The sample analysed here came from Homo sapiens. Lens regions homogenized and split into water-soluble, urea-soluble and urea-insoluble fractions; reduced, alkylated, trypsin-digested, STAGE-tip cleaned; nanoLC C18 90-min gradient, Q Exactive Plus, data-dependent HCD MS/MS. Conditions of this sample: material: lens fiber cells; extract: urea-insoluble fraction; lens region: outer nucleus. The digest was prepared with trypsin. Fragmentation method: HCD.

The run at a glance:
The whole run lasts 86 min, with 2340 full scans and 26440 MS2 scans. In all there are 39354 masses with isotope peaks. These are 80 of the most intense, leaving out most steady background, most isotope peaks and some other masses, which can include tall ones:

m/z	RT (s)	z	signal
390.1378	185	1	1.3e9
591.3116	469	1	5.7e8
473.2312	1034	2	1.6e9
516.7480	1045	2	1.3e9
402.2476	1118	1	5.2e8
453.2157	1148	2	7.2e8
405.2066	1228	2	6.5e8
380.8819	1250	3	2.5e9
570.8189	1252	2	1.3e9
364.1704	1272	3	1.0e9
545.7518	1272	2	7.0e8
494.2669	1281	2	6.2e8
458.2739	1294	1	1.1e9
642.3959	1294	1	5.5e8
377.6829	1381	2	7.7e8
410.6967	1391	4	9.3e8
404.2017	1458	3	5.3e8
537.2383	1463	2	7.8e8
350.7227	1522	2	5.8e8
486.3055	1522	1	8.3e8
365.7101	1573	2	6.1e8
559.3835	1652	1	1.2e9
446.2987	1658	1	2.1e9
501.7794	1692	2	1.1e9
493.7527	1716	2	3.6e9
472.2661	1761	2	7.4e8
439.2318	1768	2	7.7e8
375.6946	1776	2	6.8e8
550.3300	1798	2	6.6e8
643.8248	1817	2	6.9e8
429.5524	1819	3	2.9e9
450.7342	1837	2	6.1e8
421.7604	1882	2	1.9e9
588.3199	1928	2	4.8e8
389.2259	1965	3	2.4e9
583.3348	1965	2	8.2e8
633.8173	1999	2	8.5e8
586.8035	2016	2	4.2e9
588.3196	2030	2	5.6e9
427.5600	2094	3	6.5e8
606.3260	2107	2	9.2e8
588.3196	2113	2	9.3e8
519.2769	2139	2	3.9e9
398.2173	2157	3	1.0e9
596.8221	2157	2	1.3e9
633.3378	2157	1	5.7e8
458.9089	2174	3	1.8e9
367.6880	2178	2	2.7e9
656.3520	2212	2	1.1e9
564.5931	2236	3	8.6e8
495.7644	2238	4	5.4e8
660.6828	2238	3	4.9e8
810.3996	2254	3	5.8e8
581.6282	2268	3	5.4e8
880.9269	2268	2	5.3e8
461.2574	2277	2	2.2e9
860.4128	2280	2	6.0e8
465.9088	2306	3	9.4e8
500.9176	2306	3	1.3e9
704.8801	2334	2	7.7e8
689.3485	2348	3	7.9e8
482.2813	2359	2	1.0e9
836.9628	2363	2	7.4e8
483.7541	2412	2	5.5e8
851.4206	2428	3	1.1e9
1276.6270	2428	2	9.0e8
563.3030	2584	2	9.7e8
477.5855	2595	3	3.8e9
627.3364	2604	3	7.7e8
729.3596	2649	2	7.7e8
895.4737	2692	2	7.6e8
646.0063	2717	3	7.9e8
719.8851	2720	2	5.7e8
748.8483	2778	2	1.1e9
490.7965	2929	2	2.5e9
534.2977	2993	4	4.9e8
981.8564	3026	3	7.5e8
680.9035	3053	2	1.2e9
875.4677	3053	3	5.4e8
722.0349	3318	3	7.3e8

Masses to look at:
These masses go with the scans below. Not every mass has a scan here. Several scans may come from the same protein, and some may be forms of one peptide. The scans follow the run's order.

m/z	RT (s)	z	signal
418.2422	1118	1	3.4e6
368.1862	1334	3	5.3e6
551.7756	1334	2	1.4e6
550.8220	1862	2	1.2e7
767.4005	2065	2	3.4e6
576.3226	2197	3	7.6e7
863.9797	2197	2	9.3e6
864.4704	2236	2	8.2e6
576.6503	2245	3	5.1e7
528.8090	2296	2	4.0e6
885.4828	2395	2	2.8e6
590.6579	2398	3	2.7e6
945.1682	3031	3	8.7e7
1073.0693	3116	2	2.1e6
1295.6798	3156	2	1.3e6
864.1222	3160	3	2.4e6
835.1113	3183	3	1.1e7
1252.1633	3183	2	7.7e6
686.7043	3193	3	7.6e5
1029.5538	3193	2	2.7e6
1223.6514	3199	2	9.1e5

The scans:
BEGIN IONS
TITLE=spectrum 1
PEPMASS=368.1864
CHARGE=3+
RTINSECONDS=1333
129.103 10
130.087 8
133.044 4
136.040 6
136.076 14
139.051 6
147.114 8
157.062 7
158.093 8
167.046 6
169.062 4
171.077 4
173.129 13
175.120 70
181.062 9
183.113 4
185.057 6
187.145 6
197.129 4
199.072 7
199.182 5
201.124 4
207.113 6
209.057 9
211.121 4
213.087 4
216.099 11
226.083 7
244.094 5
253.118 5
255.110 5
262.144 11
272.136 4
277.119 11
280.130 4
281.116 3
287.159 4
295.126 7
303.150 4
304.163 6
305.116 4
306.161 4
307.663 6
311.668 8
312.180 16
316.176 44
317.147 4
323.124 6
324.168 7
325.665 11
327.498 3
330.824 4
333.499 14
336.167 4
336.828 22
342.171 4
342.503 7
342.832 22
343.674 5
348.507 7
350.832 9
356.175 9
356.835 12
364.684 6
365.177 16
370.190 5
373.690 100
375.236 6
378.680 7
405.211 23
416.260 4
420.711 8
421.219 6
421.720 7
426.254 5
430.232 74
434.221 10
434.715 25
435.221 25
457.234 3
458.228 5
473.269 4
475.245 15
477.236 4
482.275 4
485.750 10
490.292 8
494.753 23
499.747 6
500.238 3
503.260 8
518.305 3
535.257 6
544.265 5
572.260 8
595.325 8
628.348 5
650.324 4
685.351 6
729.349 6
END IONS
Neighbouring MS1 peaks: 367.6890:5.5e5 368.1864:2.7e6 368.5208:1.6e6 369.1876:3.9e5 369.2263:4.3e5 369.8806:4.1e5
Fragment ions: y1 = 175.120 | y2 = 312.180 | y3 = 475.245 | y4^2 = 316.176 | y5^2 = 373.690 | y6^2 = 430.232 | y6^3 = 287.159 | y7^2 = 494.753 | b2 = 244.094 | y1-NH3 = 158.093 | y3-H2O = 457.234 | y4-NH3^2 = 307.663 | y5-NH3 = 729.349 | y5-H2O^2 = 364.684 | y5-NH3^2 = 365.177 | y6-NH3^2 = 421.720 | y7-H2O^2 = 485.750 | b2-H2O = 226.083 | a2 = 216.099 | internal DR = 272.136 | internal DRYH = 572.260 | Imm-Y = 136.076
ID: NELDRYHR
Certainty: confident, 99%
Next best: none

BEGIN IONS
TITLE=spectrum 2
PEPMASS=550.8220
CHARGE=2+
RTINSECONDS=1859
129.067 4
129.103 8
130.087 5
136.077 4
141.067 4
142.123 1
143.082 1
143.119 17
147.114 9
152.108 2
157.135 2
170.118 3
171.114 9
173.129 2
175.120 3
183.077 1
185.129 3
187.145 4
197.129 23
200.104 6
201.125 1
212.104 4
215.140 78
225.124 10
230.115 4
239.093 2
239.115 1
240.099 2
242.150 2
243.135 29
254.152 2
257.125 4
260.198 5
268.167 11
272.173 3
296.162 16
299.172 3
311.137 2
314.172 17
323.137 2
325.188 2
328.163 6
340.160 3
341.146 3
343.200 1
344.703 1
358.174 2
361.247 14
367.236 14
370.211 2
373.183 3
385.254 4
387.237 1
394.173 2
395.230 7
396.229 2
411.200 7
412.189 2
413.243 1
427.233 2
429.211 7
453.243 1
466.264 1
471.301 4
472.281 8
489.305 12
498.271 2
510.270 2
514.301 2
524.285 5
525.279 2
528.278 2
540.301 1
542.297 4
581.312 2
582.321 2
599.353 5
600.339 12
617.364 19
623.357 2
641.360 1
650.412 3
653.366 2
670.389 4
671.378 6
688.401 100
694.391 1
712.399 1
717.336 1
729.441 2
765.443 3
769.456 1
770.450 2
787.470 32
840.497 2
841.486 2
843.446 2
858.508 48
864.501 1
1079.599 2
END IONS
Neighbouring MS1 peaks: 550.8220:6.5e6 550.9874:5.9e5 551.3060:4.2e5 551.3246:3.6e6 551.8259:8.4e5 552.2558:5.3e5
Fragment ions: y1 = 147.114 | y2 = 260.198 | y3 = 361.247 | y4 = 489.305 | y5 = 617.364 | y6 = 688.401 | y6^2 = 344.703 | y7 = 787.470 | y8 = 858.508 | b2 = 243.135 | b3 = 314.172 | b4 = 413.243 | y1-H2O = 129.103 | y1-NH3 = 130.087 | y4-NH3 = 472.281 | y5-H2O = 599.353 | y5-NH3 = 600.339 | y6-H2O = 670.389 | y6-NH3 = 671.378 | y7-H2O = 769.456 | y7-NH3 = 770.450 | y8-H2O = 840.497 | y8-NH3 = 841.486 | b2-H2O = 225.124 | b3-H2O = 296.162 | b4-H2O = 395.230 | b5-H2O = 466.264 | a2 = 215.140 | internal AV-CO = 143.119 | internal LA-CO = 157.135 | internal AV = 171.114 | internal LA = 185.129 | internal AQ = 200.104 | internal QT-H2O = 212.104 | internal QT = 230.115 | internal AVA = 242.150 | internal QQ = 257.125 | internal VAQ = 299.172 | internal QTL-H2O = 325.188 | internal AQQ = 328.163 | internal QQT-H2O = 340.160 | internal QTL = 343.200 | internal QQT = 358.174 | internal AVAQ = 370.211 | internal VAQQ = 427.233 | internal AQQT = 429.211
ID: Q[Deamidated]LAVAQQTLK
Certainty: confident, 99%
Next best: none

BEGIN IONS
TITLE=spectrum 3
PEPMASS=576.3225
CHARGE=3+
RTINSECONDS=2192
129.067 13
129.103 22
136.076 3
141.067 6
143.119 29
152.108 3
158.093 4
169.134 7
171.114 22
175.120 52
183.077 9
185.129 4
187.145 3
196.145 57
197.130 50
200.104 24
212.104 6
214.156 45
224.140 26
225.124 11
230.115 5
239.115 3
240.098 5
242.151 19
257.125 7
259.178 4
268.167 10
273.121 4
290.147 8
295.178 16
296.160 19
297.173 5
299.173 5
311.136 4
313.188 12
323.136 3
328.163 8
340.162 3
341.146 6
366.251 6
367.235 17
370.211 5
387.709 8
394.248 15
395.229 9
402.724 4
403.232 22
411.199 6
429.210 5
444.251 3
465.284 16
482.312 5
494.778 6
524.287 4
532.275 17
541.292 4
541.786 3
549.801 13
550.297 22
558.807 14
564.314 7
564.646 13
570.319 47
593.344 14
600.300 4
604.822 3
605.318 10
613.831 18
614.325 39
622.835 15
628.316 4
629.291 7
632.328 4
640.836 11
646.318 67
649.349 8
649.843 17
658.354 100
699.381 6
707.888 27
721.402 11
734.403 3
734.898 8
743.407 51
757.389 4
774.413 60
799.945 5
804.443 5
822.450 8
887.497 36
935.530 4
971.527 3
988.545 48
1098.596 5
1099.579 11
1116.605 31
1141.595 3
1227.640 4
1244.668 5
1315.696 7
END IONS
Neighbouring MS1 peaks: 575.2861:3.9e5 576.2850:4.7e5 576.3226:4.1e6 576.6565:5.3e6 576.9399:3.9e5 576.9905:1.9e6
Fragment ions: y1 = 175.120 | y2 = 290.147 | y3 = 403.232 | y4 = 532.275 | y5 = 646.318 | y6 = 774.413 | y6^2 = 387.709 | y7 = 887.497 | y7^2 = 444.251 | y8 = 988.545 | y8^2 = 494.778 | y9 = 1116.605 | y9^2 = 558.807 | y10 = 1244.668 | y10^2 = 622.835 | y11 = 1315.696 | y11^2 = 658.354 | y12^2 = 707.888 | y13^2 = 743.407 | y14^2 = 799.945 | b2 = 242.151 | b3 = 313.188 | y1-NH3 = 158.093 | y2-NH3 = 273.121 | y5-NH3 = 629.291 | y6-NH3 = 757.389 | y8-NH3 = 971.527 | y9-H2O = 1098.596 | y9-NH3 = 1099.579 | y9-H2O^2 = 549.801 | y9-NH3^2 = 550.297 | y10-NH3 = 1227.640 | y10-H2O^2 = 613.831 | y10-NH3^2 = 614.325 | y11-H2O^2 = 649.349 | y11-NH3^2 = 649.843 | y12-NH3^2 = 699.381 | y13-H2O^2 = 734.403 | y13-NH3^2 = 734.898 | b2-H2O = 224.140 | b2-NH3 = 225.124 | b3-H2O = 295.178 | b3-NH3 = 296.160 | b4-H2O = 394.248 | b4-NH3 = 395.229 | b5-H2O = 465.284 | b6-H2O = 593.344 | b7-H2O = 721.402 | b8-H2O = 822.450 | b9-H2O = 935.530 | a2 = 214.156 | parent-H2O^3 = 570.319 | internal AV-CO = 143.119 | internal AV = 171.114 | internal LA = 185.129 | internal AQ = 200.104 | internal QT-H2O = 212.104 | internal QT = 230.115 | internal QQ = 257.125 | internal VAQ = 299.173 | internal AQQ = 328.163 | internal AVAQ = 370.211 | internal AQQT = 429.210
ID: QLAVAQQTLKNELDR
Certainty: confident, 99%
Next best: none

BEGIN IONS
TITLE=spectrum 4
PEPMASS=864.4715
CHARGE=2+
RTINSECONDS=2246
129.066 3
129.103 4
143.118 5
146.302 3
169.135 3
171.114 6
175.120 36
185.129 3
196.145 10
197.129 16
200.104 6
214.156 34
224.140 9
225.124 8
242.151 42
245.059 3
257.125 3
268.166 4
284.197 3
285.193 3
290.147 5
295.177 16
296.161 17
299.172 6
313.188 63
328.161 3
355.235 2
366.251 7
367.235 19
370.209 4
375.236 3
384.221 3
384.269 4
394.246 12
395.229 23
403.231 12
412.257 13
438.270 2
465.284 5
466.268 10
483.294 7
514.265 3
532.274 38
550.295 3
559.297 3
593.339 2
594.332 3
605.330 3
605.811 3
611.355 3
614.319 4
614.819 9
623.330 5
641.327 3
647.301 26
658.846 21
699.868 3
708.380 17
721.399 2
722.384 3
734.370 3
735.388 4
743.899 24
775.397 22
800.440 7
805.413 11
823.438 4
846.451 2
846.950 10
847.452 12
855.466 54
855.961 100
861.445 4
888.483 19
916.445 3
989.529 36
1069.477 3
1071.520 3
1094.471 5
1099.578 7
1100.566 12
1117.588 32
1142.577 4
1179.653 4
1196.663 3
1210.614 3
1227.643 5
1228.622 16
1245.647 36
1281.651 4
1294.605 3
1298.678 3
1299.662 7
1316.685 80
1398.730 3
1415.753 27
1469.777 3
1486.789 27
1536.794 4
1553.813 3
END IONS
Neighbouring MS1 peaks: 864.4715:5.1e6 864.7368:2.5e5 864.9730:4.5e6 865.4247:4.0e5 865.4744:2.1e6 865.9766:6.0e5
Against scan 3, the neutral mass is about 0.98 Da heavier. Shared peaks include that scan's b2, b3, y1, y2, y3 and y4. Moved by the same mass: scan 3's y5 to 647.301, y6 to 775.397, y7 to 888.483, y8 to 989.529, y9 to 1117.588.
Fragment ions: y1 = 175.120 | y2 = 290.147 | y3 = 403.231 | y4 = 532.274 | y5 = 647.301 | y6 = 775.397 | y7 = 888.483 | y8 = 989.529 | y9 = 1117.588 | y9^2 = 559.297 | y10 = 1245.647 | y10^2 = 623.330 | y11 = 1316.685 | y11^2 = 658.846 | y12 = 1415.753 | y12^2 = 708.380 | y13 = 1486.789 | y13^2 = 743.899 | y14^2 = 800.440 | b2 = 242.151 | b3 = 313.188 | b4 = 412.257 | b5 = 483.294 | b6 = 611.355 | b11 = 1196.663 | b14 = 1553.813 | y4-H2O = 514.265 | y9-H2O = 1099.578 | y9-NH3 = 1100.566 | y9-H2O^2 = 550.295 | y10-H2O = 1227.643 | y10-NH3 = 1228.622 | y10-H2O^2 = 614.319 | y10-NH3^2 = 614.819 | y11-H2O = 1298.678 | y11-NH3 = 1299.662 | y12-NH3 = 1398.730 | y12-NH3^2 = 699.868 | y13-NH3 = 1469.777 | y13-NH3^2 = 735.388 | b2-H2O = 224.140 | b2-NH3 = 225.124 | b3-H2O = 295.177 | b3-NH3 = 296.161 | b4-H2O = 394.246 | b4-NH3 = 395.229 | b5-H2O = 465.284 | b5-NH3 = 466.268 | b6-H2O = 593.339 | b6-NH3 = 594.332 | b7-H2O = 721.399 | b7-NH3 = 722.384 | b8-NH3 = 823.438 | b14-NH3 = 1536.794 | a2 = 214.156 | a3 = 285.193 | parent-H2O^2 = 855.466 | parent-NH3^2 = 855.961 | internal AV-CO = 143.118 | internal AV = 171.114 | internal LA = 185.129 | internal AQ = 200.104 | internal QQ = 257.125 | internal LAV = 284.197 | internal VAQ = 299.172 | internal AQQ = 328.161 | internal LAVA = 355.235 | internal AVAQ = 370.209
ID: QLAVAQQTLKN[Deamidated]ELDR
Certainty: confident, 99%
Next best: none

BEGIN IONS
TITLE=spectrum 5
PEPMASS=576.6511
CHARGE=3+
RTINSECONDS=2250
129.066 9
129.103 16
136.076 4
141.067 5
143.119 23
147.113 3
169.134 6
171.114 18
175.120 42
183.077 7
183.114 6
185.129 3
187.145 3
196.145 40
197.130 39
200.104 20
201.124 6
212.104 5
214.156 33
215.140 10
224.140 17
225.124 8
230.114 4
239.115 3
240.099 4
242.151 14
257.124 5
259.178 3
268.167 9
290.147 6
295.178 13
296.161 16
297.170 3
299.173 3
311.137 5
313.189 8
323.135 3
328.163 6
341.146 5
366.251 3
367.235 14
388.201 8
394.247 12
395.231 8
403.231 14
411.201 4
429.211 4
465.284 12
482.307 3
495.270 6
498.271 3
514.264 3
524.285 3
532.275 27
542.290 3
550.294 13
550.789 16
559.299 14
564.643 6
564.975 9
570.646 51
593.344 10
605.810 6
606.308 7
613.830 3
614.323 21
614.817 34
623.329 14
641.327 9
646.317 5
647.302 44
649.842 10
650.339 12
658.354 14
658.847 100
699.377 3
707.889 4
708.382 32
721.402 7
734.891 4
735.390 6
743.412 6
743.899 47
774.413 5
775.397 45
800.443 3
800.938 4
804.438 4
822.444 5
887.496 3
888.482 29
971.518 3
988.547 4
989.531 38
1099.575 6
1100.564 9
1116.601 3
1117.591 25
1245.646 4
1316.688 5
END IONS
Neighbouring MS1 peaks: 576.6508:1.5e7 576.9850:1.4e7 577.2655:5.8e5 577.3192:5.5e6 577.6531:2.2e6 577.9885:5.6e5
Same neutral mass as scan 4, in a different charge state and at about the same time. Shared peaks include that scan's y9^2, y10, y10^2, y11, y11^2, y12^2, y13^2 and y14^2.
Fragment ions: y1 = 175.120 | y2 = 290.147 | y3 = 403.231 | y4 = 532.275 | y5 = 647.302 | y6 = 775.397 | y6^2 = 388.201 | y7 = 888.482 | y8 = 989.531 | y8^2 = 495.270 | y9 = 1117.591 | y9^2 = 559.299 | y10 = 1245.646 | y10^2 = 623.329 | y11 = 1316.688 | y11^2 = 658.847 | y12^2 = 708.382 | y13^2 = 743.899 | y14^2 = 800.443 | b2 = 242.151 | b3 = 313.189 | y4-H2O = 514.264 | y8-H2O = 971.518 | y9-H2O = 1099.575 | y9-NH3 = 1100.564 | y9-H2O^2 = 550.294 | y9-NH3^2 = 550.789 | y10-H2O^2 = 614.323 | y10-NH3^2 = 614.817 | y11-H2O^2 = 649.842 | y11-NH3^2 = 650.339 | y12-H2O^2 = 699.377 | y13-H2O^2 = 734.891 | y13-NH3^2 = 735.390 | b2-H2O = 224.140 | b2-NH3 = 225.124 | b3-H2O = 295.178 | b3-NH3 = 296.161 | b4-H2O = 394.247 | b4-NH3 = 395.231 | b5-H2O = 465.284 | b6-H2O = 593.344 | b7-H2O = 721.402 | b8-H2O = 822.444 | a2 = 214.156 | parent-H2O^3 = 570.646 | internal AV-CO = 143.119 | internal AV = 171.114 | internal LA = 185.129 | internal TL-CO = 187.145 | internal TL-H2O = 197.130 | internal AQ = 200.104 | internal QT-H2O = 212.104 | internal TL = 215.140 | internal QT = 230.114 | internal QQ = 257.124 | internal VAQ = 299.173 | internal AQQ = 328.163 | internal AQQT = 429.211 | y14^2 13C = 800.938
ID: QLAVAQQTLKN[Deamidated]ELDR
Certainty: confident, 99%
Next best: none

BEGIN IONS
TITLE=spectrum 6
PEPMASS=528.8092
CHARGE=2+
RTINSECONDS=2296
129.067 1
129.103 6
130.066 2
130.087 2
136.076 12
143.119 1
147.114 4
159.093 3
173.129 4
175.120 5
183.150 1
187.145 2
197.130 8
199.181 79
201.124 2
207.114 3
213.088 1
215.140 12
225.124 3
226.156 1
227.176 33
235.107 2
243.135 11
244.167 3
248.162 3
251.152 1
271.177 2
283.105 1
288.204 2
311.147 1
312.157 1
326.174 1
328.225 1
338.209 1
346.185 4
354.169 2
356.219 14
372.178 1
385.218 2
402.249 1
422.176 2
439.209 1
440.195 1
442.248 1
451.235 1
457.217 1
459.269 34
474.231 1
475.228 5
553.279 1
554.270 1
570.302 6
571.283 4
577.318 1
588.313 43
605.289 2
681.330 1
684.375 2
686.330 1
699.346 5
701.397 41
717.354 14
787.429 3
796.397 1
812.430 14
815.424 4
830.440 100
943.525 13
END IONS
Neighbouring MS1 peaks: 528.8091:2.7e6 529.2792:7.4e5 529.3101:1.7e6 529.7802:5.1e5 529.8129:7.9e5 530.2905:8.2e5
Fragment ions: y2 = 288.204 | y3 = 402.249 | y4 = 459.269 | y5 = 588.313 | y6 = 701.397 | y7 = 830.440 | y8 = 943.525 | b2 = 227.176 | b3 = 356.219 | y2-NH3 = 271.177 | y3-NH3 = 385.218 | y5-H2O = 570.302 | y5-NH3 = 571.283 | y6-NH3 = 684.375 | y7-H2O = 812.430 | b3-H2O = 338.209 | a2 = 199.181 | a3 = 328.225 | internal IE-CO = 215.140 | internal IE-H2O = 225.124 | internal IE = 243.135 | internal EIE-H2O = 354.169 | internal EIE = 372.178 | internal EGNR = 457.217
ID: IIEIEGNRL
Certainty: confident, 99%
Next best: none

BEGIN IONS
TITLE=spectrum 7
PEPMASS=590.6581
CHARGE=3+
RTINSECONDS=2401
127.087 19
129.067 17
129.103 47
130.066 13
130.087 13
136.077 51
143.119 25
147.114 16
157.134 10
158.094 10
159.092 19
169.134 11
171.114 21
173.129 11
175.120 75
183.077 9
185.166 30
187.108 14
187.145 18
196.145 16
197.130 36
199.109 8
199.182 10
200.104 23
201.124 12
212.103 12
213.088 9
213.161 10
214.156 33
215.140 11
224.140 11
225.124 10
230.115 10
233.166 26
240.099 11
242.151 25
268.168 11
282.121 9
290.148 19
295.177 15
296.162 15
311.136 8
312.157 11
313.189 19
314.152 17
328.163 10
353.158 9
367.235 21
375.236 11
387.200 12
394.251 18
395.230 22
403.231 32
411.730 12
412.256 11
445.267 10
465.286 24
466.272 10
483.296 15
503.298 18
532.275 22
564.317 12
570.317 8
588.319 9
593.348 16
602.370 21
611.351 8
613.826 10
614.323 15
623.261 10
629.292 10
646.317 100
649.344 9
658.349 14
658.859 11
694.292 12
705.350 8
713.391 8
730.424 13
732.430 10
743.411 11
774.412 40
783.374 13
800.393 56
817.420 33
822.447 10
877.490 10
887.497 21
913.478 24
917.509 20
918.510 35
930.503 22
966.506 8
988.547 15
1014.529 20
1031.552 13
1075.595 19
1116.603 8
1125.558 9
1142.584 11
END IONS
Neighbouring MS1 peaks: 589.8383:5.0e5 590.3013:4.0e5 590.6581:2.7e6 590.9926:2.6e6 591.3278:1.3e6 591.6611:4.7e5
Against scan 3, this peptide measures about 43.01 Da heavier. The peaks in common include that scan's b2, b3, y1, y2, y3, y4 and y5. Moved by the same mass: that scan's y6 to 817.420, y7 to 930.503, y8 to 1031.552.
Fragment ions: y1 = 175.120 | y2 = 290.148 | y3 = 403.231 | y4 = 532.275 | y5 = 646.317 | y6 = 817.420 | y7 = 930.503 | y8 = 1031.552 | b2 = 242.151 | b3 = 313.189 | b4 = 412.256 | b5 = 483.296 | b6 = 611.351 | y1-NH3 = 158.094 | y5-NH3 = 629.292 | y6-NH3 = 800.393 | y7-NH3 = 913.478 | y8-NH3 = 1014.529 | y9-NH3 = 1142.584 | b2-H2O = 224.140 | b2-NH3 = 225.124 | b3-H2O = 295.177 | b3-NH3 = 296.162 | b4-NH3 = 395.230 | b5-H2O = 465.286 | b5-NH3 = 466.272 | b6-H2O = 593.348 | b8-H2O = 822.447 | a2 = 214.156 | internal AQQ = 328.163
ID: QLAVAQQTLK[Carbamyl]NELDR
Certainty: probable, 90%
Next best: none

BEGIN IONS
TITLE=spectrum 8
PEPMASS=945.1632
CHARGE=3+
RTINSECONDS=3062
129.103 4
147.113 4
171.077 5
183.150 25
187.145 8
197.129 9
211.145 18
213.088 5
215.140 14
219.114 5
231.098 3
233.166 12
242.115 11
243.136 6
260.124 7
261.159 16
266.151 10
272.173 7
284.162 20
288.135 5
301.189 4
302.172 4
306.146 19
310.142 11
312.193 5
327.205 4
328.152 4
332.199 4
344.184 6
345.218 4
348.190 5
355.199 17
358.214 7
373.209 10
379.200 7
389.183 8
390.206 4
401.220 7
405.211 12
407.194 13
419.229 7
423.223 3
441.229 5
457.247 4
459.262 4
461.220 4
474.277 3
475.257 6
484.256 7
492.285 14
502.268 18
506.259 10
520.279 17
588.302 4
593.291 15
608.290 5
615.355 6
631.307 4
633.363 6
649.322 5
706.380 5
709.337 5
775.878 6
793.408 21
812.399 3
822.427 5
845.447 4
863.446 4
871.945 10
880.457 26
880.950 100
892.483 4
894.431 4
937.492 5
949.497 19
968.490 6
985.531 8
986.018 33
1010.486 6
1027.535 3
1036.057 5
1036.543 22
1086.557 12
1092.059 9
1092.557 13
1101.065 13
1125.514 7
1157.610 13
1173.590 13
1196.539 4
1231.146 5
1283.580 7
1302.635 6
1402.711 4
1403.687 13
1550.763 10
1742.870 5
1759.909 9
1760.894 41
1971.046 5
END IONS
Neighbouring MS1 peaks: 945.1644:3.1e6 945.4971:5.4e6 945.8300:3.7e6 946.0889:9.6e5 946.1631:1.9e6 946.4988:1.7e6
Fragment ions: y1 = 147.113 | y3 = 261.159 | y4 = 348.190 | y5 = 405.211 | y6 = 506.259 | y7 = 593.291 | y8 = 706.380 | y9 = 793.408 | y10 = 892.483 | y11 = 949.497 | y11^2 = 475.257 | y12 = 1086.557 | y13 = 1173.590 | y14 = 1302.635 | y15 = 1403.687 | y16 = 1550.763 | y16^2 = 775.878 | y18 = 1760.894 | y18^2 = 880.950 | y19^2 = 937.492 | y20 = 1971.046 | y20^2 = 986.018 | y21^2 = 1036.543 | y22^2 = 1101.065 | y23^2 = 1157.610 | y24^2 = 1231.146 | b2 = 215.140 | b3 = 302.172 | b4 = 373.209 | b5 = 520.279 | b6 = 633.363 | b8 = 863.446 | y1-H2O = 129.103 | y18-H2O = 1742.870 | y18-H2O^2 = 871.945 | y21-H2O^2 = 1027.535 | y22-H2O^2 = 1092.059 | y22-NH3^2 = 1092.557 | b2-H2O = 197.129 | b3-H2O = 284.162 | b4-H2O = 355.199 | b5-H2O = 502.268 | b6-H2O = 615.355 | b8-H2O = 845.447 | a2 = 187.145 | a5 = 492.285 | internal PI-CO = 183.150 | internal PI = 211.145 | internal ET-H2O = 213.088 | internal AF = 219.114 | internal ET = 231.098 | internal TSA-H2O = 242.115 | internal IE = 243.136 | internal TSA = 260.124 | internal SAF-H2O = 288.135 | internal SAF = 306.146 | internal ETP-H2O = 310.142 | internal TPI = 312.193 | internal ETP = 328.152 | internal AFI = 332.199 | internal IET = 344.184 | internal PLF = 358.214 | internal FIE = 390.206 | internal TSAF = 407.194 | internal SAFI = 419.229 | internal PLFT = 459.262 | internal PLFTQ[Deamidated] = 588.302
ID: LTSAFIETPIPLFTQ[Deamidated]SHGVSLSTGSGGK
Certainty: confident, 99%
Next best: none

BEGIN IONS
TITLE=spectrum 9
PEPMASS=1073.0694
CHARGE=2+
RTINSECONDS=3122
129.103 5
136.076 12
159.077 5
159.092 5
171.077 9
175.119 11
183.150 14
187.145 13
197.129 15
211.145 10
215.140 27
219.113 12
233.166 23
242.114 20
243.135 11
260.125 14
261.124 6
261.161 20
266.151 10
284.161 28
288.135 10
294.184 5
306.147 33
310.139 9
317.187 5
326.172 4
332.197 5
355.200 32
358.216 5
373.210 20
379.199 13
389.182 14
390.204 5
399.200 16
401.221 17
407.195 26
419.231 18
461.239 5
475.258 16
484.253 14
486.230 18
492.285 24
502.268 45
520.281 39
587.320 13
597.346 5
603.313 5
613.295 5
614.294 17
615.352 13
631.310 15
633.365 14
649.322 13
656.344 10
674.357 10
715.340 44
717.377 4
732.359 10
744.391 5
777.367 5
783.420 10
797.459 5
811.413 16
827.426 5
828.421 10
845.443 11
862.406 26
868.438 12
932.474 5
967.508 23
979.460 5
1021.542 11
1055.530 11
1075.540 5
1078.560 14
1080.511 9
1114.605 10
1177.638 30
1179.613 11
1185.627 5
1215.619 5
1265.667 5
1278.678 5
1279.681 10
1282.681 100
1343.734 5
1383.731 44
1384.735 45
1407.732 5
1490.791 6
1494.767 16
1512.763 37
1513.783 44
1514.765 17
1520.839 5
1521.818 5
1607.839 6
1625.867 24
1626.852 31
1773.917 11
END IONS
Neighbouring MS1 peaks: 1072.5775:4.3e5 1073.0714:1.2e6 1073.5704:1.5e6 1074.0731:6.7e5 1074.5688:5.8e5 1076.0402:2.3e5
Against scan 8, the neutral mass is about 688.34 Da lighter. Shared peaks include that scan's b2, b4, b5 and b6. Shifted by that mass: scan 8's y14 to 614.294 (y6 here), y15 to 715.340 (y7 here), y16 to 862.406 (y8 here), y20 to 1282.681 (y12 here).
Fragment ions: y4 = 399.200 | y5 = 486.230 | y6 = 614.294 | y7 = 715.340 | y8 = 862.406 | y11 = 1185.627 | y12 = 1282.681 | y13 = 1383.731 | y14 = 1512.763 | y15 = 1625.867 | b2 = 215.140 | b4 = 373.210 | b5 = 520.281 | b6 = 633.365 | y10-NH3 = 1055.530 | y12-NH3 = 1265.667 | y14-H2O = 1494.767 | y15-H2O = 1607.839 | b2-H2O = 197.129 | b3-H2O = 284.161 | b4-H2O = 355.200 | b5-H2O = 502.268 | b6-H2O = 615.352 | b7-H2O = 744.391 | b8-H2O = 845.443 | a2 = 187.145 | a5 = 492.285 | internal SA = 159.077 | internal PI-CO = 183.150 | internal PI = 211.145 | internal AF = 219.113 | internal FI-CO = 233.166 | internal TSA-H2O = 242.114 | internal IE = 243.135 | internal TSA = 260.125 | internal FI = 261.161 | internal SAF-H2O = 288.135 | internal SAF = 306.147 | internal AFI = 332.197 | internal PLF = 358.216 | internal FIE = 390.204 | internal TSAF = 407.195 | internal SAFI = 419.231 | internal AFIE = 461.239 | internal PLFTQ = 587.320 | internal PLFTQS = 674.357 | y13 13C = 1384.735
ID: LTSAFIETPIPLFTQSHGVS
Certainty: confident, 99%
Next best: none

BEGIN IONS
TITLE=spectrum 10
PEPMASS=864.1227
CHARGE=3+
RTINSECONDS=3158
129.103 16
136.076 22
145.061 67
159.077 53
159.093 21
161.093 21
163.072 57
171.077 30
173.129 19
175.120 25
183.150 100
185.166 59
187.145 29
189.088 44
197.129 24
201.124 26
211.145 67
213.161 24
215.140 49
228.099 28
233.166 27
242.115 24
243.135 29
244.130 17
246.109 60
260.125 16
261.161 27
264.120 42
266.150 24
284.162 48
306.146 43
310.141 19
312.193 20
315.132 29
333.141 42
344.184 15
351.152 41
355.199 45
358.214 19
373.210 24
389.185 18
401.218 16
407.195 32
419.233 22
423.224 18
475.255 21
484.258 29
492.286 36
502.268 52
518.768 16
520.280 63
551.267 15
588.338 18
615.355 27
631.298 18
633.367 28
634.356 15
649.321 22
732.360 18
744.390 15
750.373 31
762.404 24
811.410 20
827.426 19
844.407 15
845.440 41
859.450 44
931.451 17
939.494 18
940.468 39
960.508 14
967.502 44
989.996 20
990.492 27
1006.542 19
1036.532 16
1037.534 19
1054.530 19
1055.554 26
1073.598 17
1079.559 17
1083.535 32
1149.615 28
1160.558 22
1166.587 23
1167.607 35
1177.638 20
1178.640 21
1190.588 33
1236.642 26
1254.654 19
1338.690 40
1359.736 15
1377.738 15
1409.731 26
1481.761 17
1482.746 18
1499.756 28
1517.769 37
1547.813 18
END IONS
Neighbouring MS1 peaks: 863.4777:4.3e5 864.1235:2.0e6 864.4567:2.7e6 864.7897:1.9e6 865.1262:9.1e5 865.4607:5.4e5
Compared with scan 9, the neutral mass is about 445.22 Da heavier. The peaks in common include that scan's b2, b4, b5 and b6. Shifted by that mass: scan 9's y5 to 931.451 (y10 here), y7 to 1160.558 (y12 here).
Fragment ions: y2 = 163.072 | y3 = 264.120 | y4 = 351.152 | y6 = 551.267 | y10 = 931.451 | y12 = 1160.558 | y15 = 1517.769 | b2 = 215.140 | b4 = 373.210 | b5 = 520.280 | b6 = 633.367 | b7 = 762.404 | b9 = 960.508 | b10 = 1073.598 | y2-H2O = 145.061 | y3-H2O = 246.109 | y4-H2O = 333.141 | y15-H2O = 1499.756 | y15-H2O^2 = 750.373 | b2-H2O = 197.129 | b3-H2O = 284.162 | b4-H2O = 355.199 | b5-H2O = 502.268 | b6-H2O = 615.355 | b7-H2O = 744.390 | b8-H2O = 845.440 | b20-NH3^2 = 1055.554 | a2 = 187.145 | a5 = 492.286 | internal TSA-H2O = 242.115 | internal GVS = 244.130 | internal TSA = 260.125 | internal SAF = 306.146 | internal TPI = 312.193 | internal IET = 344.184 | internal PLF = 358.214 | internal TSAF = 407.195 | internal SAFI = 419.233
ID: LTSAFIETPIPLFTQSHGVSLSTGS
Certainty: confident, 99%
Next best: none

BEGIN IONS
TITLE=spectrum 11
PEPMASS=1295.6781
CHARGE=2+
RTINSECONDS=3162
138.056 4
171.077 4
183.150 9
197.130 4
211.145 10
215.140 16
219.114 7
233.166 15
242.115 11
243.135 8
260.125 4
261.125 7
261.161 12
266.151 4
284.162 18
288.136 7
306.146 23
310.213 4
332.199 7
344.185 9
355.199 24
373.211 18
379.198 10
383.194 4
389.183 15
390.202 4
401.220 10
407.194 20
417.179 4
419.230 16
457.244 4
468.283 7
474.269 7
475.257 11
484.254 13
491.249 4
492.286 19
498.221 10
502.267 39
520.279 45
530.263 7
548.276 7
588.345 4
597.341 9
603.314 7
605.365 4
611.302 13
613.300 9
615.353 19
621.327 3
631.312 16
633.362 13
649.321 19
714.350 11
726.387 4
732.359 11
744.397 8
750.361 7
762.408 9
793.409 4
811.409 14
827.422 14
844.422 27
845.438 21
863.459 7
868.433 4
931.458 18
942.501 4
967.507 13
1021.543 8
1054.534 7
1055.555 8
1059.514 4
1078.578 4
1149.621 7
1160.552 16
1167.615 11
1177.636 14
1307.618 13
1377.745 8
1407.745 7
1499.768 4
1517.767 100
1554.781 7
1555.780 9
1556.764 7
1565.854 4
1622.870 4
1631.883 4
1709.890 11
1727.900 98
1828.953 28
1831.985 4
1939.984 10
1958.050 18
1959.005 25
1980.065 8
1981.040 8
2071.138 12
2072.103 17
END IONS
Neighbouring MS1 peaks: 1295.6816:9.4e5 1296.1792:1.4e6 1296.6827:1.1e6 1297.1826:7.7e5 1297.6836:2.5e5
Same neutral mass as scan 10, at another charge and at about the same time. Recurring here: that scan's b2, b4, b5, b6, b7, y10, y12 and y15.
Fragment ions: y9 = 844.422 | y10 = 931.458 | y11 = 1059.514 | y12 = 1160.552 | y13 = 1307.618 | y15 = 1517.767 | y17 = 1727.900 | y18 = 1828.953 | b2 = 215.140 | b4 = 373.211 | b5 = 520.279 | b6 = 633.362 | b7 = 762.408 | b8 = 863.459 | b17^2 = 942.501 | y15-H2O = 1499.768 | y17-H2O = 1709.890 | y19-H2O = 1939.984 | b2-H2O = 197.130 | b3-H2O = 284.162 | b4-H2O = 355.199 | b5-H2O = 502.267 | b6-H2O = 615.353 | b7-H2O = 744.397 | b8-H2O = 845.438 | b20-NH3^2 = 1055.555 | a5 = 492.286 | a6 = 605.365 | internal PI-CO = 183.150 | internal PI = 211.145 | internal AF = 219.114 | internal FI-CO = 233.166 | internal TSA-H2O = 242.115 | internal IE = 243.135 | internal TSA = 260.125 | internal FI = 261.161 | internal SAF-H2O = 288.136 | internal SAF = 306.146 | internal AFI = 332.199 | internal IET = 344.185 | internal FIE = 390.202 | internal TSAF = 407.194 | internal SAFI = 419.230 | internal FIET = 491.249
ID: LTSAFIETPIPLFTQSHGVSLSTGS
Certainty: confident, 99%
Next best: none

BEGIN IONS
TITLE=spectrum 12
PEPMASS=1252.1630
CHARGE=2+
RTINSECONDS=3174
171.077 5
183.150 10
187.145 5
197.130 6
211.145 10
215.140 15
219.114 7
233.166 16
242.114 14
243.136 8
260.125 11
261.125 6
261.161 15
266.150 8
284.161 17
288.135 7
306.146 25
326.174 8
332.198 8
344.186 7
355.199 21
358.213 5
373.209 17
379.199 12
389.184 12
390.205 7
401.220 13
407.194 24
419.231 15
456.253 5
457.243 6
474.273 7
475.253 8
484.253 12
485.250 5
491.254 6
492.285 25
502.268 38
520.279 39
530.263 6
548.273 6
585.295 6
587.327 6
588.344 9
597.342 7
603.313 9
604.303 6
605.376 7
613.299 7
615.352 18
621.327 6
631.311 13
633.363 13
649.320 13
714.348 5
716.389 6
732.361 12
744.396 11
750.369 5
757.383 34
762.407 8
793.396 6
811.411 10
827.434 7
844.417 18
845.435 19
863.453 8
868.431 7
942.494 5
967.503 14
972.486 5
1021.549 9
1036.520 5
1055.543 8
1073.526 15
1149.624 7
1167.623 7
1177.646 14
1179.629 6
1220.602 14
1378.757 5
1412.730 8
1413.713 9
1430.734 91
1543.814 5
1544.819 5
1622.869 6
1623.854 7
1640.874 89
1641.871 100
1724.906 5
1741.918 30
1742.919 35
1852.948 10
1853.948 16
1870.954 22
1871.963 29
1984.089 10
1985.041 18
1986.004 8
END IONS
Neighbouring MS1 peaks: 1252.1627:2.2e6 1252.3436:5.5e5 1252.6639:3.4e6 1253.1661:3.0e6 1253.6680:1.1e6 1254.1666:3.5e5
Against scan 11, the neutral mass is about 87.03 Da lighter. Recurring here: that scan's b2, b4, b5, b6, b7, b8 and b17^2. Moved by the same mass: scan 11's y9 to 757.383 (y8 here), y10 to 844.417 (y9 here), y11 to 972.486 (y10 here), y12 to 1073.526 (y11 here), y13 to 1220.602 (y12 here).
Fragment ions: y8 = 757.383 | y9 = 844.417 | y10 = 972.486 | y11 = 1073.526 | y12 = 1220.602 | y14 = 1430.734 | y15 = 1543.814 | y16 = 1640.874 | y17 = 1741.918 | y18 = 1870.954 | b2 = 215.140 | b4 = 373.209 | b5 = 520.279 | b6 = 633.363 | b7 = 762.407 | b8 = 863.453 | b17^2 = 942.494 | y14-H2O = 1412.730 | y14-NH3 = 1413.713 | y16-H2O = 1622.869 | y16-NH3 = 1623.854 | y17-NH3 = 1724.906 | y18-H2O = 1852.948 | y18-NH3 = 1853.948 | b2-H2O = 197.130 | b3-H2O = 284.161 | b4-H2O = 355.199 | b5-H2O = 502.268 | b6-H2O = 615.352 | b7-H2O = 744.396 | b8-H2O = 845.435 | b20-NH3^2 = 1055.543 | a2 = 187.145 | a5 = 492.285 | internal PI-CO = 183.150 | internal PI = 211.145 | internal AF = 219.114 | internal FI-CO = 233.166 | internal TSA-H2O = 242.114 | internal IE = 243.136 | internal TSA = 260.125 | internal FI = 261.161 | internal SAF-H2O = 288.135 | internal SAF = 306.146 | internal AFI = 332.198 | internal PLF = 358.213 | internal FIE = 390.205 | internal TSAF = 407.194 | internal SAFI = 419.231 | internal FIET = 491.254 | y15 13C = 1544.819 | y16 13C = 1641.871 | y17 13C = 1742.919 | y18 13C = 1871.963
ID: LTSAFIETPIPLFTQSHGVSLSTG
Certainty: confident, 99%
Next best: none

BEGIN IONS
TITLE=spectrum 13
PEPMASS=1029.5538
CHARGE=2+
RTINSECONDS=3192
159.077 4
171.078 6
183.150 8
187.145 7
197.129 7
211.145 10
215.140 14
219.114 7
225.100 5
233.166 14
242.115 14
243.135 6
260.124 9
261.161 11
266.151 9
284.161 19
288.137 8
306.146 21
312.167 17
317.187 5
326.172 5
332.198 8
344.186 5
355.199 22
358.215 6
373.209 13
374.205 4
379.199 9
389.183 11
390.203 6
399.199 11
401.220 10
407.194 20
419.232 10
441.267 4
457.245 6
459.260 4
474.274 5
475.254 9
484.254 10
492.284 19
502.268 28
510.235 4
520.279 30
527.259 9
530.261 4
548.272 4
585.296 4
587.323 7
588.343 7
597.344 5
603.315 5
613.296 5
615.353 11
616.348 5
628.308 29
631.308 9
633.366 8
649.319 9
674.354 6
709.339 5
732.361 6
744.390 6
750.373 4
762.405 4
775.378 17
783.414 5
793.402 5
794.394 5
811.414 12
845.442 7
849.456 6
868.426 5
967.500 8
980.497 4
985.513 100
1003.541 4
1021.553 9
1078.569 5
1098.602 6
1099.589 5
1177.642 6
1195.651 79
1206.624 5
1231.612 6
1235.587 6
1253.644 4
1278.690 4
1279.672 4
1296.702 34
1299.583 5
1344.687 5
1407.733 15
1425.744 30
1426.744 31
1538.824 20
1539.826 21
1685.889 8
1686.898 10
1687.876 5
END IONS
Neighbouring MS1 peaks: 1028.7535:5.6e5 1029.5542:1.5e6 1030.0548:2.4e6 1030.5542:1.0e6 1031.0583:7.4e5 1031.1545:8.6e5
Compared with scan 9, this peptide measures about 87.03 Da lighter. Shared peaks include scan 9's b2, b4, b5 and b6. Shifted by that mass: that scan's y4 to 312.167 (y3 here), y5 to 399.199 (y4 here), y6 to 527.259 (y5 here), y7 to 628.308 (y6 here), y8 to 775.378 (y7 here).
Fragment ions: y3 = 312.167 | y4 = 399.199 | y5 = 527.259 | y6 = 628.308 | y7 = 775.378 | y9 = 985.513 | y10 = 1098.602 | y11 = 1195.651 | y12 = 1296.702 | y13 = 1425.744 | y14 = 1538.824 | y15 = 1685.889 | b2 = 215.140 | b4 = 373.209 | b5 = 520.279 | b6 = 633.366 | b7 = 762.405 | y5-NH3 = 510.235 | y9-H2O = 967.500 | y9-H2O^2 = 484.254 | y11-H2O = 1177.642 | y12-H2O = 1278.690 | y12-NH3 = 1279.672 | y13-H2O = 1407.733 | b2-H2O = 197.129 | b3-H2O = 284.161 | b4-H2O = 355.199 | b5-H2O = 502.268 | b6-H2O = 615.353 | b7-H2O = 744.390 | b8-H2O = 845.442 | a2 = 187.145 | a5 = 492.284 | internal SA = 159.077 | internal PI-CO = 183.150 | internal PI = 211.145 | internal AF = 219.114 | internal SH = 225.100 | internal FI-CO = 233.166 | internal TSA-H2O = 242.115 | internal IE = 243.135 | internal TSA = 260.124 | internal FI = 261.161 | internal SAF-H2O = 288.137 | internal SAF = 306.146 | internal AFI = 332.198 | internal PLF = 358.215 | internal FIE = 390.203 | internal TSAF = 407.194 | internal SAFI = 419.232 | internal PLFT = 459.260 | internal PLFTQ = 587.323 | internal PLFTQS = 674.354 | y13 13C = 1426.744 | y14 13C = 1539.826 | y15 13C = 1686.898
ID: LTSAFIETPIPLFTQSHGV
Certainty: confident, 99%
Next best: none

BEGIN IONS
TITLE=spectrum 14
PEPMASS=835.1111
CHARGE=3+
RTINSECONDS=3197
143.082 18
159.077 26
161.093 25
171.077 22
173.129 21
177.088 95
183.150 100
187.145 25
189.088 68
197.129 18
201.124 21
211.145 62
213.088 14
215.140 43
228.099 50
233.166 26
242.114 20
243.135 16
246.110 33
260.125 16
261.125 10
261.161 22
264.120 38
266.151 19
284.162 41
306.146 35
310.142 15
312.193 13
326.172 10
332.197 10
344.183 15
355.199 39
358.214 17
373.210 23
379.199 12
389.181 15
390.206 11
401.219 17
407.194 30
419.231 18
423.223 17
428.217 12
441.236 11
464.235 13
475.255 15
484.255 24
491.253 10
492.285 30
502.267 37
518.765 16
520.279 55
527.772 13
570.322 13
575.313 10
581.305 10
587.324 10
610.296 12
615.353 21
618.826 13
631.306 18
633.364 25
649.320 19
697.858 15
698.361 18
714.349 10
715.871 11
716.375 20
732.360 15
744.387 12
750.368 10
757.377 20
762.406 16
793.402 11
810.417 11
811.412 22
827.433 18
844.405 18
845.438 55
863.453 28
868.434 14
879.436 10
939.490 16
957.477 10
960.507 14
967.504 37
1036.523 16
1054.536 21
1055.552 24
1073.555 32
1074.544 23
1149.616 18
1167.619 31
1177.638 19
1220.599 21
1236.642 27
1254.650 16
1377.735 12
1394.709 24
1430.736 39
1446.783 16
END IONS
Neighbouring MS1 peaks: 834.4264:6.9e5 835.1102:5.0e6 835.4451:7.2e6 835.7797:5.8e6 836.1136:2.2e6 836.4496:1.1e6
Same neutral mass as scan 12, at another charge and at about the same time. The peaks in common include that scan's b2, b4, b5, b6, b7, b8, y12 and y14.
Fragment ions: y2 = 177.088 | y3 = 264.120 | y5 = 464.235 | y8^2 = 379.199 | y12 = 1220.599 | y14 = 1430.736 | y14^2 = 715.871 | b2 = 215.140 | b4 = 373.210 | b5 = 520.279 | b6 = 633.364 | b7 = 762.406 | b8 = 863.453 | b9 = 960.507 | y2-H2O = 159.077 | y3-H2O = 246.110 | b2-H2O = 197.129 | b3-H2O = 284.162 | b4-H2O = 355.199 | b5-H2O = 502.267 | b6-H2O = 615.353 | b8-H2O = 845.438 | b20-NH3^2 = 1055.552 | a2 = 187.145 | a5 = 492.285 | internal TSA-H2O = 242.114 | internal TSA = 260.125 | internal SAF = 306.146 | internal TPI = 312.193 | internal IET-H2O = 326.172 | internal AFI = 332.197 | internal IET = 344.183 | internal PLF = 358.214 | internal FIE = 390.206 | internal TSAF = 407.194 | internal SAFI = 419.231 | internal IETP = 441.236 | internal FIET = 491.253 | internal PLFTQ = 587.324
ID: LTSAFIETPIPLFTQSHGVSLSTG
Certainty: confident, 99%
Next best: none

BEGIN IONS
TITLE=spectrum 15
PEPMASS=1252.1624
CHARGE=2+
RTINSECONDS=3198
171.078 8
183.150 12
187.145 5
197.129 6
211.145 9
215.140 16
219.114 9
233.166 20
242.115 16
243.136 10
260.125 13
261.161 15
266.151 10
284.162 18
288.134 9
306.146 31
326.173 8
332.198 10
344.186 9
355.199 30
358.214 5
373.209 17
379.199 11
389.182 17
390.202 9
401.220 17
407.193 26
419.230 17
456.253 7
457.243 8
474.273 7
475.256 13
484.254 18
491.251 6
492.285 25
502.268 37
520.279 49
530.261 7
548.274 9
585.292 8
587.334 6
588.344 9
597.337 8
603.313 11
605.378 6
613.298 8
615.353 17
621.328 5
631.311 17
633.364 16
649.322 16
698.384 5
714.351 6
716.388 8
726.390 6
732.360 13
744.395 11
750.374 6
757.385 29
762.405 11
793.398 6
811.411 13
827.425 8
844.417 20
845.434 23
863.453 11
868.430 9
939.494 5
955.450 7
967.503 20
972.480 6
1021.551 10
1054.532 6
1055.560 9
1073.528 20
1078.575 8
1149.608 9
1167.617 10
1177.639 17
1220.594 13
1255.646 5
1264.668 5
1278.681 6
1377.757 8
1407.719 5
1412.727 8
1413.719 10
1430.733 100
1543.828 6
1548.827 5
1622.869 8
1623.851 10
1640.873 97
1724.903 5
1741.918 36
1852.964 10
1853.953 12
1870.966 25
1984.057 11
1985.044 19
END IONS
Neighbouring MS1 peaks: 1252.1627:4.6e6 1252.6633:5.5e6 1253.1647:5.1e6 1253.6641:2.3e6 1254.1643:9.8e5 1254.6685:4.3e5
The same precursor as scan 12 and at about the same time. Shared peaks include that scan's y10, y11, y12, y14, y15, y16, y17 and y18.
Fragment ions: y8 = 757.385 | y9 = 844.417 | y10 = 972.480 | y11 = 1073.528 | y12 = 1220.594 | y14 = 1430.733 | y15 = 1543.828 | y16 = 1640.873 | y17 = 1741.918 | y18 = 1870.966 | y19 = 1984.057 | b2 = 215.140 | b4 = 373.209 | b5 = 520.279 | b6 = 633.364 | b7 = 762.405 | b8 = 863.453 | y10-NH3 = 955.450 | y14-H2O = 1412.727 | y14-NH3 = 1413.719 | y16-H2O = 1622.869 | y16-NH3 = 1623.851 | y17-NH3 = 1724.903 | y18-H2O = 1852.964 | y18-NH3 = 1853.953 | b2-H2O = 197.129 | b3-H2O = 284.162 | b4-H2O = 355.199 | b5-H2O = 502.268 | b6-H2O = 615.353 | b7-H2O = 744.395 | b8-H2O = 845.434 | a2 = 187.145 | a5 = 492.285 | internal PI-CO = 183.150 | internal PI = 211.145 | internal AF = 219.114 | internal FI-CO = 233.166 | internal TSA-H2O = 242.115 | internal IE = 243.136 | internal TSA = 260.125 | internal FI = 261.161 | internal SAF-H2O = 288.134 | internal SAF = 306.146 | internal AFI = 332.198 | internal PLF = 358.214 | internal FIE = 390.202 | internal TSAF = 407.193 | internal SAFI = 419.230 | internal FIET = 491.251 | y19 13C = 1985.044
ID: LTSAFIETPIPLFTQSHGVSLSTG
Certainty: confident, 99%
Next best: none

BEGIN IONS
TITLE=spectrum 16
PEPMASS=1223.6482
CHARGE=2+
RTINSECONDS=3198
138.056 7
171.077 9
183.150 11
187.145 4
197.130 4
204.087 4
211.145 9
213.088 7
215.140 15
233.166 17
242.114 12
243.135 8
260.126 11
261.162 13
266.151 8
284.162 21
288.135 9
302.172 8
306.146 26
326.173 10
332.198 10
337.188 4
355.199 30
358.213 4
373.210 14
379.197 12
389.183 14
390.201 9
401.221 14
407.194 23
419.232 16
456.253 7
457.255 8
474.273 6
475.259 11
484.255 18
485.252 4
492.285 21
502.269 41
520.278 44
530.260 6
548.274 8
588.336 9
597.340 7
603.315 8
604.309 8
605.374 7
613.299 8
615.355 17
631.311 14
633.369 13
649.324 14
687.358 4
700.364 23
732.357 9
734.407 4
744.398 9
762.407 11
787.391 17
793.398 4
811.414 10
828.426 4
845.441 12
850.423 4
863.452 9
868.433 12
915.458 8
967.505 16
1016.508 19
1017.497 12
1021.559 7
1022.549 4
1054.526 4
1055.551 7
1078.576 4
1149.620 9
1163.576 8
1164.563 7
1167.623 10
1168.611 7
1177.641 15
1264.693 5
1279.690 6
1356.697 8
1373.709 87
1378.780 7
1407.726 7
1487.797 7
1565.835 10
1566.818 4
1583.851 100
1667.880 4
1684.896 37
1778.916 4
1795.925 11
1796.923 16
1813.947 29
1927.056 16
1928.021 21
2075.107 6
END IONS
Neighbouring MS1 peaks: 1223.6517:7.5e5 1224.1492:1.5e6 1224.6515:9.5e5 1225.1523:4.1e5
Relative to scan 15, this peptide measures about 57.03 Da lighter. Shared peaks include scan 15's b2, b4, b5, b6, b7 and b8. Moved by the same mass: that scan's y8 to 700.364 (y7 here), y9 to 787.391 (y8 here), y10 to 915.458 (y9 here), y11 to 1016.508 (y10 here), y12 to 1163.576 (y11 here).
Fragment ions: y7 = 700.364 | y8 = 787.391 | y9 = 915.458 | y10 = 1016.508 | y11 = 1163.576 | y13 = 1373.709 | y13^2 = 687.358 | y15 = 1583.851 | y16 = 1684.896 | y17 = 1813.947 | b2 = 215.140 | b3 = 302.172 | b4 = 373.210 | b5 = 520.278 | b6 = 633.369 | b7 = 762.407 | b8 = 863.452 | y13-NH3 = 1356.697 | y15-H2O = 1565.835 | y15-NH3 = 1566.818 | y16-NH3 = 1667.880 | y17-H2O = 1795.925 | y17-NH3 = 1796.923 | b2-H2O = 197.130 | b3-H2O = 284.162 | b4-H2O = 355.199 | b5-H2O = 502.269 | b6-H2O = 615.355 | b7-H2O = 744.398 | b8-H2O = 845.441 | b20-NH3^2 = 1055.551 | a2 = 187.145 | a5 = 492.285 | a7 = 734.407 | internal PI-CO = 183.150 | internal PI = 211.145 | internal FI-CO = 233.166 | internal TSA-H2O = 242.114 | internal IE = 243.135 | internal TSA = 260.126 | internal FI = 261.162 | internal SAF-H2O = 288.135 | internal SAF = 306.146 | internal AFI = 332.198 | internal PLF = 358.213 | internal FIE = 390.201 | internal TSAF = 407.194 | internal SAFI = 419.232
ID: LTSAFIETPIPLFTQSHGVSLST
Certainty: confident, 99%
Next best: none

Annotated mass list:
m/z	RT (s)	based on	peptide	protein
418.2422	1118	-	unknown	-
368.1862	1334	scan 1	NELDRYHR	BFSP1
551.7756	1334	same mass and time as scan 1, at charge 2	NELDRYHR	BFSP1
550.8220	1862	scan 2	Q[Deamidated]LAVAQQTLK	BFSP1
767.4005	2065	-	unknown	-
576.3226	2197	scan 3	QLAVAQQTLKNELDR	BFSP1
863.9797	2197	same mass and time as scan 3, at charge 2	QLAVAQQTLKNELDR	BFSP1
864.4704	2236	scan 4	QLAVAQQTLKN[Deamidated]ELDR	BFSP1
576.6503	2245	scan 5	QLAVAQQTLKN[Deamidated]ELDR	BFSP1
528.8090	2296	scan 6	IIEIEGNRL	BFSP1
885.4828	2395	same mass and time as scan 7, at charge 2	QLAVAQQTLK[Carbamyl]NELDR	BFSP1
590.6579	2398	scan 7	QLAVAQQTLK[Carbamyl]NELDR	BFSP1
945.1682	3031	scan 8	LTSAFIETPIPLFTQ[Deamidated]SHGVSLSTGSGGK	BFSP1
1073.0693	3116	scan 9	LTSAFIETPIPLFTQSHGVS	BFSP1
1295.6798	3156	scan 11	LTSAFIETPIPLFTQSHGVSLSTGS	BFSP1
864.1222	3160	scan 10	LTSAFIETPIPLFTQSHGVSLSTGS	BFSP1
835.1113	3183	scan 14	LTSAFIETPIPLFTQSHGVSLSTG	BFSP1
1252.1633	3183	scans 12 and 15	LTSAFIETPIPLFTQSHGVSLSTG	BFSP1
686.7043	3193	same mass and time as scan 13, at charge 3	LTSAFIETPIPLFTQSHGV	BFSP1
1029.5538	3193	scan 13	LTSAFIETPIPLFTQSHGV	BFSP1
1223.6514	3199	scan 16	LTSAFIETPIPLFTQSHGVSLST	BFSP1

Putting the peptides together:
- Scans 1, 2, 3, 4, 5, 6, 7, 8, 9, 10, 11, 12, 13, 14, 15 and 16: 10 peptides of Filensin (BFSP1, Q12934). These scans cover residues 294-347 of its 665 residues.